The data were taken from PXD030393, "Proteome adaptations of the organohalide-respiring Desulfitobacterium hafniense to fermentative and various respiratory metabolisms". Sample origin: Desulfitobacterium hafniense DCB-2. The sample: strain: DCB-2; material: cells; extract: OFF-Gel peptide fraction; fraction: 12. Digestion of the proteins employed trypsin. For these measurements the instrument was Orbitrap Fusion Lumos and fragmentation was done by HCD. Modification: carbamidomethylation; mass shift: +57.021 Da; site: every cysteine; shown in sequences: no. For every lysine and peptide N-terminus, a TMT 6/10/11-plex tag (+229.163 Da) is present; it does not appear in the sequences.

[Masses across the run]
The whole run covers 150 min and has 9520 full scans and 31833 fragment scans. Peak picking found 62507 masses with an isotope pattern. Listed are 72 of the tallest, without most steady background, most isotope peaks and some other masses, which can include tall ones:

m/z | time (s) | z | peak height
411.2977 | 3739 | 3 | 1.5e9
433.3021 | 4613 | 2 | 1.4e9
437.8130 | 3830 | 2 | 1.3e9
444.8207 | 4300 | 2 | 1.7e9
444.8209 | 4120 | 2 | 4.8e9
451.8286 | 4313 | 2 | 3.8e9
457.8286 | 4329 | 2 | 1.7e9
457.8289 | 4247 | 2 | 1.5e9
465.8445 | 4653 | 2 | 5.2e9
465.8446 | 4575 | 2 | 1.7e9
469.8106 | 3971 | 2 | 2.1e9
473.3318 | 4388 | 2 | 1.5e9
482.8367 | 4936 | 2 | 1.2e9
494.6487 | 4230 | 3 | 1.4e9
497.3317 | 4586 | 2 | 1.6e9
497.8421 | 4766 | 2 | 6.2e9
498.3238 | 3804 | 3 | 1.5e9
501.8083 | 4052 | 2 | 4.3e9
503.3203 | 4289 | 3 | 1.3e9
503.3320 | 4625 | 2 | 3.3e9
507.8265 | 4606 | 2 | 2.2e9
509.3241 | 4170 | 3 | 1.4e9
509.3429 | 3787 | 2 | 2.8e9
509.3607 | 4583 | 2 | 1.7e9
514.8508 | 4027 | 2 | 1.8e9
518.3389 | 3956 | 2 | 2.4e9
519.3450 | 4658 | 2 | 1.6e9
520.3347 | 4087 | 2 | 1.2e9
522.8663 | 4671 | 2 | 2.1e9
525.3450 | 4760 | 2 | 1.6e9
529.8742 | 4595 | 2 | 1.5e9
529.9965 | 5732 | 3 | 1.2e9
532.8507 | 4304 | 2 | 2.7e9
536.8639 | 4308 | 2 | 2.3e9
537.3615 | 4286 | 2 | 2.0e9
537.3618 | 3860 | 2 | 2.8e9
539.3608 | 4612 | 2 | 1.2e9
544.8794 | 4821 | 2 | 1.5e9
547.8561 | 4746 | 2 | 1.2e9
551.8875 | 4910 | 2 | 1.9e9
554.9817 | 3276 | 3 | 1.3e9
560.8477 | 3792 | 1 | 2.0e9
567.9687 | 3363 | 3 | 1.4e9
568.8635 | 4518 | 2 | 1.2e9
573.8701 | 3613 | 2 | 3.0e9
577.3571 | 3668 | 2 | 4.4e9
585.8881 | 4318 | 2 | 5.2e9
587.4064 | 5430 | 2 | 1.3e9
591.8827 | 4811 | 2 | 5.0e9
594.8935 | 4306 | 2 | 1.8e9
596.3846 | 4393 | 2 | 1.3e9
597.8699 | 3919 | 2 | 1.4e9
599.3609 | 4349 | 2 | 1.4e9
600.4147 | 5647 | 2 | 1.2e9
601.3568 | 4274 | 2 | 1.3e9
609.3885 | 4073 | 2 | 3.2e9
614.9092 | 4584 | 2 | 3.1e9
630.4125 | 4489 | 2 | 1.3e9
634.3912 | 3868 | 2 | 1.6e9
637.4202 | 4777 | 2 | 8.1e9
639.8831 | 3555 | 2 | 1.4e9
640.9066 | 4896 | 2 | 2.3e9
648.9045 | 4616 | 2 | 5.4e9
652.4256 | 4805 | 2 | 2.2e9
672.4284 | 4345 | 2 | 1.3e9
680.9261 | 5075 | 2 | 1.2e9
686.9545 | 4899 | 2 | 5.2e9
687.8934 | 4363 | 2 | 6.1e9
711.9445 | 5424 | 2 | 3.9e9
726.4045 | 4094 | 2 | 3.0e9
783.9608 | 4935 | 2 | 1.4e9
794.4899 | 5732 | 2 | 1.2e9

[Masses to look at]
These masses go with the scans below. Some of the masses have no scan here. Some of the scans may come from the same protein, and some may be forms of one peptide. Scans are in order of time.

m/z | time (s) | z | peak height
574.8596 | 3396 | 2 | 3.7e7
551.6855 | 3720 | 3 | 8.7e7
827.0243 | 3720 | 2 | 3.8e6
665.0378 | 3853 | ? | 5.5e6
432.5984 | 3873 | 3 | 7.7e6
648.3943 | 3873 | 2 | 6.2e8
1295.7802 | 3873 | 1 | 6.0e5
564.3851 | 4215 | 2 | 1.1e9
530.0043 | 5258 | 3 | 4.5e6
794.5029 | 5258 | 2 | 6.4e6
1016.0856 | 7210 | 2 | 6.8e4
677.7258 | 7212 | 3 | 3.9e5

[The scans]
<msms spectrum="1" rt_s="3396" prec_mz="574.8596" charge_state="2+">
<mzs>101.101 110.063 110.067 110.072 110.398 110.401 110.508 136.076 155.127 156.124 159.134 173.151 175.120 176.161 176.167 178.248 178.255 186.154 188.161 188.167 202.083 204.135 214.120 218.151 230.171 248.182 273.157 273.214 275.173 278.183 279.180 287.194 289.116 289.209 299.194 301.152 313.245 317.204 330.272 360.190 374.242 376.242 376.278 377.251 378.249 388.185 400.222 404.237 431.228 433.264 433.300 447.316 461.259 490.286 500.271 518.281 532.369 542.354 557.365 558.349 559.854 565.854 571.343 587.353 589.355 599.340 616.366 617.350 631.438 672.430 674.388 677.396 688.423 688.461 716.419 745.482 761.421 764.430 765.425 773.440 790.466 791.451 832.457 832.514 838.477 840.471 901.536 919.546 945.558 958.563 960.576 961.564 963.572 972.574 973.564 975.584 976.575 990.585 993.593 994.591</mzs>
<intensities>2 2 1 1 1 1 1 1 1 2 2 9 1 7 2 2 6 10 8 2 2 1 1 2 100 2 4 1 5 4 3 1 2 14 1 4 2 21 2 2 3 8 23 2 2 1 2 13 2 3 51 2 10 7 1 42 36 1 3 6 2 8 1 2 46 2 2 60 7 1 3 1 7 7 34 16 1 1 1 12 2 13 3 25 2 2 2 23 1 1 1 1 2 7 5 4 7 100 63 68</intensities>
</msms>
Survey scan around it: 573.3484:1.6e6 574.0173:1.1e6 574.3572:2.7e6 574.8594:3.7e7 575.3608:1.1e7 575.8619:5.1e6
Plausible peptides:
#1 SSGGVVGK, probability 99%
Protein: L-lactate permease (Dhaf_3406, B8FPJ2)
Peak identities: 202.083: int. SGG, 214.120: int. GGV, 230.171: tag ion, 289.209: a(1), 301.152: int. SGGV, 317.204: b(1), 376.242: a(2), 376.278: y(1), 404.237: b(2), 433.264: a(3), 433.300: y(2), 461.259: b(3), 490.286: a(4), 500.271: b(4)-H2O, 518.281: b(4), 532.369: y(3), 565.854: precursor-H2O^2, 589.355: a(5), 599.340: b(5)-H2O, 617.350: b(5), 631.438: y(4), 688.423: a(6), 688.461: y(5), 716.419: b(6), 745.482: y(6), 773.440: b(7), 832.514: y(7)

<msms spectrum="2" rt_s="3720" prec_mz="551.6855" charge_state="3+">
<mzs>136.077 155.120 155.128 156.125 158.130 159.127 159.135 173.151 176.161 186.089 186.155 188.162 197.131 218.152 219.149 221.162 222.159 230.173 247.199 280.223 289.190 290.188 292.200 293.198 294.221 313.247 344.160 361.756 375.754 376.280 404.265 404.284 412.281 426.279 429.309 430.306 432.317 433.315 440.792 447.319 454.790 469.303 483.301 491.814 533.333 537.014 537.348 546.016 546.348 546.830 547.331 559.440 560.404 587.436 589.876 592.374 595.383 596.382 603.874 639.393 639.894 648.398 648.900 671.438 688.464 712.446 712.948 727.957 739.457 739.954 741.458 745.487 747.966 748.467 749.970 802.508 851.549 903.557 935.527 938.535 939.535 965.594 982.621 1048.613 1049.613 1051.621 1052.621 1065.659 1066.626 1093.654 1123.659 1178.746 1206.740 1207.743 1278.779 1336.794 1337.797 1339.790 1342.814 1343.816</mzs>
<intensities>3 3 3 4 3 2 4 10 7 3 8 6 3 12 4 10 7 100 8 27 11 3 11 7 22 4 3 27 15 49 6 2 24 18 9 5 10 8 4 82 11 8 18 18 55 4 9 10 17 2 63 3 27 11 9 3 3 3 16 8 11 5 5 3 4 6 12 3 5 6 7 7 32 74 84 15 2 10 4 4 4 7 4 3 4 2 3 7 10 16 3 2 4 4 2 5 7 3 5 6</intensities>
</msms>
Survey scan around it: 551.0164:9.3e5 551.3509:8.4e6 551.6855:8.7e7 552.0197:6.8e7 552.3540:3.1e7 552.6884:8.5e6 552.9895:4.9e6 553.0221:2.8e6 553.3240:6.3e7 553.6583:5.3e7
Plausible peptides:
#1 KYTGGQIAK, probability 99%
Protein: L-lactate permease (Dhaf_3406, B8FPJ2)
Peak identities: 136.077: Imm-Y, 230.173: tag ion, 294.221: b(1)^2, 344.160: int. TGGQ, 375.754: b(2)^2, 376.280: y(1), 426.279: b(3)^2, 429.309: y(2)-H2O, 447.319: y(2), 454.790: b(4)^2, 483.301: b(5)^2, 546.016: precursor-NH3^3, 546.348: precursor-NH3^3 13C, 547.331: b(6)^2, 559.440: a(1), 560.404: y(3), 587.436: b(1), 603.874: b(7)^2, 639.393: b(8)^2, 639.894: b(8)^2 13C, 671.438: y(4)-NH3, 688.464: y(4), 745.487: y(5), 802.508: y(6), 851.549: b(3), 903.557: y(7), 965.594: b(5), 1048.613: y(8)-H2O, 1065.659: a(6), 1066.626: y(8), 1093.654: b(6), 1178.746: a(7), 1206.740: b(7), 1207.743: b(7) 13C

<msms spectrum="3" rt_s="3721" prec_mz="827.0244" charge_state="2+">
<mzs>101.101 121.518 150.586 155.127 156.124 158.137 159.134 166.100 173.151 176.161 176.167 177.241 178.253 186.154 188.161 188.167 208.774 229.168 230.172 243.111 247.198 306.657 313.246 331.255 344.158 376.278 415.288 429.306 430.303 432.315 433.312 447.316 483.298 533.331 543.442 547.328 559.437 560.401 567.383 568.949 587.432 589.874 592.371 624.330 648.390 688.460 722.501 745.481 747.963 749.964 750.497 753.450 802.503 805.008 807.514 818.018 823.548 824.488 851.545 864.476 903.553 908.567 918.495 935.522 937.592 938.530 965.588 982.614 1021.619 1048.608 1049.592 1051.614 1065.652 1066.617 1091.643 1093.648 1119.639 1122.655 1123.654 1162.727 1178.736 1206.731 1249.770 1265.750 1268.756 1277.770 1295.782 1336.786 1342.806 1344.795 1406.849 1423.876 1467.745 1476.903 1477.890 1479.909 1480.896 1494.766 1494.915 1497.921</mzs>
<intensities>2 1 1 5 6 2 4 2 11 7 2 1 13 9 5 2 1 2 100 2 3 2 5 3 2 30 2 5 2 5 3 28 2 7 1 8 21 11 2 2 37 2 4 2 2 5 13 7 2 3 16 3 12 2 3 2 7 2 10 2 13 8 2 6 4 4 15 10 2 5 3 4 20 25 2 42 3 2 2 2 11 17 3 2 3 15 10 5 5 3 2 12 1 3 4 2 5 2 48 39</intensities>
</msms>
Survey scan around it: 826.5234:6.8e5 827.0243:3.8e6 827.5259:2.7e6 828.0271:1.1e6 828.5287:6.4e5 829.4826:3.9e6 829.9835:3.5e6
The same neutral mass as scan 2, in a different charge state and at about the same time. Shared peaks include scan 2's y(1), y(2), y(3), y(4), y(5), y(6), y(7) and y(8).
Plausible peptides:
#1 KYTGGQIAK, probability 99%
Protein: L-lactate permease (Dhaf_3406, B8FPJ2)
Peak identities: 230.172: tag ion, 243.111: int. GGQ, 344.158: int. TGGQ, 376.278: y(1), 429.306: y(2)-H2O, 447.316: y(2), 483.298: b(5)^2, 547.328: b(6)^2, 559.437: a(1), 560.401: y(3), 587.432: b(1), 688.460: y(4), 722.501: a(2), 745.481: y(5), 750.497: b(2), 802.503: y(6), 818.018: precursor-H2O^2, 823.548: a(3), 851.545: b(3), 903.553: y(7), 908.567: b(4), 937.592: a(5), 965.588: b(5), 1048.608: y(8)-H2O, 1049.592: y(8)-NH3, 1065.652: a(6), 1066.617: y(8), 1093.648: b(6), 1178.736: a(7), 1206.731: b(7), 1249.770: a(8), 1277.770: b(8)

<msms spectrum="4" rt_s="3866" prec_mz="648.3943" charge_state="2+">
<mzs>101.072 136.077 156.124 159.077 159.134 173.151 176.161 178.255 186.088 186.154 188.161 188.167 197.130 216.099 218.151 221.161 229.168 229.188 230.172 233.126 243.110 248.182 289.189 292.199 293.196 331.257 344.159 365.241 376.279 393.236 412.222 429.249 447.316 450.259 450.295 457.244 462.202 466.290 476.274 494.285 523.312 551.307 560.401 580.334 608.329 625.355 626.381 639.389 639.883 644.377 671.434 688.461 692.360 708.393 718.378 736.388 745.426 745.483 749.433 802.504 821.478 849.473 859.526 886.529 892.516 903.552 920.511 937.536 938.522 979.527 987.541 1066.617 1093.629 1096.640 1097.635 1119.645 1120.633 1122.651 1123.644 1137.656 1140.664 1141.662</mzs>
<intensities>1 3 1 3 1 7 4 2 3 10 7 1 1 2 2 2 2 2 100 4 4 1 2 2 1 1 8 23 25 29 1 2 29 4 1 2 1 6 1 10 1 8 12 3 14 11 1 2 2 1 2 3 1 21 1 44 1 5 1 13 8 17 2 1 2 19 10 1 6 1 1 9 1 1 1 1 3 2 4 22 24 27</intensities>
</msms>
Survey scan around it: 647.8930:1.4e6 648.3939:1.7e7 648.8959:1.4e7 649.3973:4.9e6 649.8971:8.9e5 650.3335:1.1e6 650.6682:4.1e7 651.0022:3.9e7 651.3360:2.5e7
Relative to scan 3, the neutral mass is about 357.26 Da lighter. Recurring here: that scan's y(1), y(2), y(3), y(4), y(5), y(6) and y(7). Shifted by that mass: that scan's b(2) to 393.236 (b(1) here), b(3) to 494.285 (b(2) here), b(4) to 551.307 (b(3) here), b(5) to 608.329 (b(4) here), b(6) to 736.388 (b(5) here).
Plausible peptides:
#1 YTGGQIAK, probability 99%
Protein: L-lactate permease (Dhaf_3406, B8FPJ2)
Peak identities: 101.072: Imm-Q, 136.077: Imm-Y, 159.077: int. TG, 186.088: int. GQ, 216.099: int. TGG, 230.172: tag ion, 243.110: int. GGQ, 344.159: int. TGGQ, 365.241: a(1), 376.279: y(1), 393.236: b(1), 447.316: y(2), 466.290: a(2), 476.274: b(2)-H2O, 494.285: b(2), 523.312: a(3), 551.307: b(3), 560.401: y(3), 580.334: a(4), 608.329: b(4), 639.389: precursor-H2O^2, 639.883: precursor-NH3^2, 671.434: y(4)-NH3, 688.461: y(4), 708.393: a(5), 718.378: b(5)-H2O, 736.388: b(5), 745.483: y(5), 802.504: y(6), 821.478: a(6), 849.473: b(6), 886.529: y(7)-NH3, 892.516: a(7), 903.552: y(7), 920.511: b(7)

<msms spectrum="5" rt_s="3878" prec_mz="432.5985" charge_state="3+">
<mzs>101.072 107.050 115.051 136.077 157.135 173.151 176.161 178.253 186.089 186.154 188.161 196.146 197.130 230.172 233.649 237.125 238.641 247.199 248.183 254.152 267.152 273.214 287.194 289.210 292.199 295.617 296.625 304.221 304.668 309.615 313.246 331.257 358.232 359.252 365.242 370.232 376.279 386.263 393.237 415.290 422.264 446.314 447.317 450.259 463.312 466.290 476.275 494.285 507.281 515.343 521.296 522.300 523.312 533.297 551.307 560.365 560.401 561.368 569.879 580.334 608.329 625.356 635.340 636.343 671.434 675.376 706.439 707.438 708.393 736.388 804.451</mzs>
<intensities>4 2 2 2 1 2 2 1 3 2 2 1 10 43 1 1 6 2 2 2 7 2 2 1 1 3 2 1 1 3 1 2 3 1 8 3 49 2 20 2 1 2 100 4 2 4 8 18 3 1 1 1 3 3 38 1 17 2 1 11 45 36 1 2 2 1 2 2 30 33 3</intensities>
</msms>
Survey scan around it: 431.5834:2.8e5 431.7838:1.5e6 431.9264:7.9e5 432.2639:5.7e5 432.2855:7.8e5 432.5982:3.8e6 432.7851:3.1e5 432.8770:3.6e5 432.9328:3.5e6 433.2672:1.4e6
The same neutral mass as scan 4, in a different charge state and at about the same time. The peaks in common include scan 4's b(1), b(2), b(3), b(4), b(5), y(1), y(2) and y(3).
Plausible peptides:
#1 YTGGQIAK, probability 99%
Protein: L-lactate permease (Dhaf_3406, B8FPJ2)
Peak identities: 101.072: Imm-Q, 115.051: int. GG, 136.077: Imm-Y, 186.089: int. GQ, 230.172: tag ion, 359.252: y(1)-NH3, 365.242: a(1), 376.279: y(1), 393.237: b(1), 447.317: y(2), 466.290: a(2), 476.275: b(2)-H2O, 494.285: b(2), 523.312: a(3), 533.297: b(3)-H2O, 551.307: b(3), 560.401: y(3), 580.334: a(4), 608.329: b(4), 671.434: y(4)-NH3, 708.393: a(5), 736.388: b(5)

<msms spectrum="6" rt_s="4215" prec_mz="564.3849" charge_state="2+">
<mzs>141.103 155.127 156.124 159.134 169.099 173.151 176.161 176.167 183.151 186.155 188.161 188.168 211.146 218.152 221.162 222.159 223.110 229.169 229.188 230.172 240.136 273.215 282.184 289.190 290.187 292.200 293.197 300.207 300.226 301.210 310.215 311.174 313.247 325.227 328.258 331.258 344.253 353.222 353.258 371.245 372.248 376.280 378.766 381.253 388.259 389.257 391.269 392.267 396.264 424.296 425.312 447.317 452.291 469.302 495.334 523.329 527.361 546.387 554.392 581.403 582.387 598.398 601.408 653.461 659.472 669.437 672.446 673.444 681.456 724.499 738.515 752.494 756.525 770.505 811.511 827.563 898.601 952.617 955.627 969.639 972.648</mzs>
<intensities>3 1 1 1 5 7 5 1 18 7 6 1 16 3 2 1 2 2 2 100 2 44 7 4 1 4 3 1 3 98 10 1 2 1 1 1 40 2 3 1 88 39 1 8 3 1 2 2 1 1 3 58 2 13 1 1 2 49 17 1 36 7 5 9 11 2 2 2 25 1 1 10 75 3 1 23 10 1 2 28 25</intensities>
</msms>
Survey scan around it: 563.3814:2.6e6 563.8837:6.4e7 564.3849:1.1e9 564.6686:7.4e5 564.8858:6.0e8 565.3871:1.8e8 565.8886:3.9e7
Plausible peptides:
#1 AAPIVAK, probability 99%
Protein: L-lactate permease (Dhaf_3406, B8FPJ2)
Peak identities: 141.103: int. AP-CO, 169.099: int. AP, 183.151: int. PI-CO, 211.146: int. PI, 230.172: tag ion, 273.215: a(1), 282.184: int. API, 301.210: b(1), 310.215: int. PIV, 344.253: a(2), 372.248: b(2), 376.280: y(1), 378.766: y(5)^2, 381.253: int. APIV, 447.317: y(2), 469.302: b(3), 546.387: y(3), 554.392: a(4), 582.387: b(4), 653.461: a(5), 659.472: y(4), 681.456: b(5), 724.499: a(6), 752.494: b(6), 756.525: y(5), 827.563: y(6)

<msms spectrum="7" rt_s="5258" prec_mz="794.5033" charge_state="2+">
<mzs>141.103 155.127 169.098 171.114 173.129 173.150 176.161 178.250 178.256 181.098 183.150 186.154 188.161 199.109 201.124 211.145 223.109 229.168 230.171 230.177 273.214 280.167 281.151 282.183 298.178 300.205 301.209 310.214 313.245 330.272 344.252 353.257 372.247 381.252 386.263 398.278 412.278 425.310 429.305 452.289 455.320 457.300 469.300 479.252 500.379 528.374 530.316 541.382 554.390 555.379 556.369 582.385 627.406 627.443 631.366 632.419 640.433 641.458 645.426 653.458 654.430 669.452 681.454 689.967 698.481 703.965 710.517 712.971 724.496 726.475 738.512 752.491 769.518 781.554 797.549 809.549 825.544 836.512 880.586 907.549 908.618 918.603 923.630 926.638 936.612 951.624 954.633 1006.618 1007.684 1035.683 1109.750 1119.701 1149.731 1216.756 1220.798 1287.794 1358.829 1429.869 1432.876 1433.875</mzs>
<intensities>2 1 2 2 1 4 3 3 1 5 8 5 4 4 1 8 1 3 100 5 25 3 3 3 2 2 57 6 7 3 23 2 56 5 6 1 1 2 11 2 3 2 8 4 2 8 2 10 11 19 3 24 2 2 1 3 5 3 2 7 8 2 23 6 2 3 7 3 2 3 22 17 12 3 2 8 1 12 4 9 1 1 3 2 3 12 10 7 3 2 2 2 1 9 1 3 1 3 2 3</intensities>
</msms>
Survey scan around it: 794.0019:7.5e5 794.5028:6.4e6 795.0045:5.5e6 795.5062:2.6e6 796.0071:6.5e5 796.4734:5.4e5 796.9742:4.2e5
Relative to scan 6, this peptide measures about 460.24 Da heavier. Recurring here: that scan's b(1), b(2), b(3), b(4), b(5) and b(6). Shifted by that mass: scan 6's y(1) to 836.512 (y(5) here), y(2) to 907.549 (y(6) here), y(3) to 1006.618 (y(7) here), y(4) to 1119.701 (y(8) here), y(5) to 1216.756 (y(9) here).
Plausible peptides:
#1 AAPIVAKPTVY, probability 99%
Protein: L-lactate permease (Dhaf_3406, B8FPJ2)
Peak identities: 141.103: int. AP-CO, 169.098: int. AP, 171.114: int. VA, 173.129: int. TV-CO, 181.098: int. PT-H2O, 183.150: int. PI-CO, 199.109: int. PT, 201.124: int. TV, 211.145: int. PI, 230.171: tag ion, 273.214: a(1), 280.167: int. PTV-H2O, 281.151: y(2), 282.183: int. API, 298.178: int. PTV, 301.209: b(1), 310.214: int. PIV, 344.252: a(2), 372.247: b(2), 381.252: int. APIV, 429.305: int. AK, 455.320: int. KP, 469.300: b(3), 479.252: y(4), 528.374: int. VAK, 554.390: a(4), 555.379: b(7)^2, 556.369: int. KPT, 582.385: b(4), 627.406: int. AKPT, 641.458: int. IVAK, 645.426: b(9)-H2O^2, 653.458: a(5), 654.430: b(9)^2, 681.454: b(5), 703.965: b(10)^2, 724.496: a(6), 738.512: int. PIVAK, 752.491: b(6), 836.512: y(5), 907.549: y(6), 1006.618: y(7), 1109.750: b(7), 1119.701: y(8), 1216.756: y(9), 1287.794: y(10)

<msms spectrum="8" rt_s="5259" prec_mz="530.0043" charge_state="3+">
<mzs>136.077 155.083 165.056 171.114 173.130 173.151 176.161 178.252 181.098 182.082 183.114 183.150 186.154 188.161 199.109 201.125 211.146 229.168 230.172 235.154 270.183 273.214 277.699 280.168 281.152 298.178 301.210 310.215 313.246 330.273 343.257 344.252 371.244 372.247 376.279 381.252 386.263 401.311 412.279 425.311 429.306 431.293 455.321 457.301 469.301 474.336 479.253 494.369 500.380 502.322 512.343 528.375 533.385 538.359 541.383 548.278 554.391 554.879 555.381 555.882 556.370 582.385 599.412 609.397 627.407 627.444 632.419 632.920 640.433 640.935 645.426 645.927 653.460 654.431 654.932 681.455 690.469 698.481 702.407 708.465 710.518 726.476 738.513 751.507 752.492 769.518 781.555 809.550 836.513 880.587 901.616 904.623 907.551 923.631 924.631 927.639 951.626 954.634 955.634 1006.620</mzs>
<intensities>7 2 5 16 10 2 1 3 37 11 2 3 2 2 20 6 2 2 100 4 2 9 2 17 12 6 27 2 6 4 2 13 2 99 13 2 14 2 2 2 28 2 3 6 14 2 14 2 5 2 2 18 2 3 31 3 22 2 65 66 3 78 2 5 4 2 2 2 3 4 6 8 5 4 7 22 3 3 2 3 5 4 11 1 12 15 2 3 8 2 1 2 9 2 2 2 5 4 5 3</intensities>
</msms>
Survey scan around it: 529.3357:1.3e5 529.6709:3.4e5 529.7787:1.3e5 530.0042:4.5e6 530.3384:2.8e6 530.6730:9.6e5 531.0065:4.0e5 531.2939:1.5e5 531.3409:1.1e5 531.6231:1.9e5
The same neutral mass as scan 7, in a different charge state and at about the same time. The peaks in common include that scan's b(6), b(7)^2, b(9)^2, y(2), y(4), y(5), y(6) and y(7).
Plausible peptides:
#1 AAPIVAKPTVY, probability 99%
Protein: L-lactate permease (Dhaf_3406, B8FPJ2)
Peak identities: 136.077: Imm-Y, 182.082: y(1), 230.172: tag ion, 273.214: a(1), 280.168: int. PTV-H2O, 281.152: y(2), 298.178: int. PTV, 301.210: b(1), 310.215: int. PIV, 344.252: a(2), 372.247: b(2), 381.252: int. APIV, 469.301: b(3), 479.253: y(4), 528.375: int. VAK, 538.359: int. KPT-H2O, 554.391: a(4), 555.381: b(7)^2, 555.882: b(7)^2 13C, 556.370: int. KPT, 582.385: b(4), 627.407: int. AKPT, 645.426: b(9)-H2O^2, 645.927: b(9)-H2O^2 13C, 653.460: a(5), 654.431: b(9)^2, 654.932: b(9)^2 13C, 681.455: b(5), 738.513: int. PIVAK, 752.492: b(6), 836.513: y(5), 907.551: y(6), 1006.620: y(7)

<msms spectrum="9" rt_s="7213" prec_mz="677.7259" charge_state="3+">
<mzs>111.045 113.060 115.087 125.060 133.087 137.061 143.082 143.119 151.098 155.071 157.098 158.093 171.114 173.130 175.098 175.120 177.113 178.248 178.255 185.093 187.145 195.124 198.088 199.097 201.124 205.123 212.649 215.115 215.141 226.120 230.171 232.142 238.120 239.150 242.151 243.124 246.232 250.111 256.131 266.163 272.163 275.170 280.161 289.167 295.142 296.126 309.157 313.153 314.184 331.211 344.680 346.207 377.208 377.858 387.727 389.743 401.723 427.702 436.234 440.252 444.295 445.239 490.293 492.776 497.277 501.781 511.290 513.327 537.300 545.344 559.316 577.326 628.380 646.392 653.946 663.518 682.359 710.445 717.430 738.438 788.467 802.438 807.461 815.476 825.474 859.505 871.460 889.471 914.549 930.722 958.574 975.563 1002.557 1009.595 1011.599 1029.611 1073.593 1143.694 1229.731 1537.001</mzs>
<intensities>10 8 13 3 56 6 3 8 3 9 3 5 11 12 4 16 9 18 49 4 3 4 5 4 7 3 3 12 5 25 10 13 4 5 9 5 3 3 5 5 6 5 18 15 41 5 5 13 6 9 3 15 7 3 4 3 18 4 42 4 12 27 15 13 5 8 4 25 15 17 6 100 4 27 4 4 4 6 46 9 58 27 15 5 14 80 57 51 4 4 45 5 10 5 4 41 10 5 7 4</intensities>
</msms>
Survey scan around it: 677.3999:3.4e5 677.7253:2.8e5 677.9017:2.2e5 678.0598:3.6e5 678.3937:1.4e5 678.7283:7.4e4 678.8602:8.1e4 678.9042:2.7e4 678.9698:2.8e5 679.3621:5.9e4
Plausible peptides:
#1 M[+15.9949]ISPQSIAVAAATTLVGR, probability 99%
Protein: L-lactate permease (Dhaf_3406, B8FPJ2)
Peak identities: 115.087: int. AA-CO, 143.082: int. AA, 143.119: int. AV-CO, 157.098: int. VG, 158.093: y(1)-NH3, 171.114: int. AV, 173.130: int. IS-CO, 175.120: y(1), 185.093: int. SP, 187.145: int. TL-CO, 201.124: int. IS, 215.115: y(2)-NH3, 215.141: int. TL, 226.120: int. PQ, 230.171: tag ion, 232.142: y(2), 242.151: int. AVA, 272.163: int. SIA, 295.142: int. SPQ-H2O, 313.153: int. SPQ, 314.184: y(3)-NH3, 331.211: y(3), 377.208: b(1), 444.295: y(4), 490.293: b(2), 497.277: int. PQSIA, 513.327: b(3)-CH4SO, 545.344: y(5), 559.316: b(3)-H2O, 577.326: b(3), 628.380: y(6)-H2O, 646.392: y(6), 717.430: y(7), 738.438: b(5)-CH4SO, 788.467: y(8), 802.438: b(5), 825.474: b(6)-CH4SO, 859.505: y(9), 871.460: b(6)-H2O, 889.471: b(6), 958.574: y(10), 1002.557: b(7), 1009.595: b(8)-CH4SO, 1011.599: y(11)-H2O, 1029.611: y(11), 1073.593: b(8), 1229.731: y(13)

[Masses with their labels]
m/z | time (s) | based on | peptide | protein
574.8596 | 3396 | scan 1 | SSGGVVGK | L-lactate permease (B8FPJ2)
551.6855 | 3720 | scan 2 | KYTGGQIAK | L-lactate permease (B8FPJ2)
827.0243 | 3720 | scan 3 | KYTGGQIAK | L-lactate permease (B8FPJ2)
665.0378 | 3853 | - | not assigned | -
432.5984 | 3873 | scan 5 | YTGGQIAK | L-lactate permease (B8FPJ2)
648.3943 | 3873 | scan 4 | YTGGQIAK | L-lactate permease (B8FPJ2)
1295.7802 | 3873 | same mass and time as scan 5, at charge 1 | YTGGQIAK | L-lactate permease (B8FPJ2)
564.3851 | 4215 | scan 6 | AAPIVAK | L-lactate permease (B8FPJ2)
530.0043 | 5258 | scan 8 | AAPIVAKPTVY | L-lactate permease (B8FPJ2)
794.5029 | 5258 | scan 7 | AAPIVAKPTVY | L-lactate permease (B8FPJ2)
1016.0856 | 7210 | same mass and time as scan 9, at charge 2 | M[+15.9949]ISPQSIAVAAATTLVGR | L-lactate permease (B8FPJ2)
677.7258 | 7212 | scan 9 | M[+15.9949]ISPQSIAVAAATTLVGR | L-lactate permease (B8FPJ2)

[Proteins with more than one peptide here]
- Scans 1, 2, 3, 4, 5, 6, 7, 8 and 9: 6 peptides of L-lactate permease (Dhaf_3406, B8FPJ2). These scans cover residues 290-298, 344-354 and 484-509 of its 554 residues.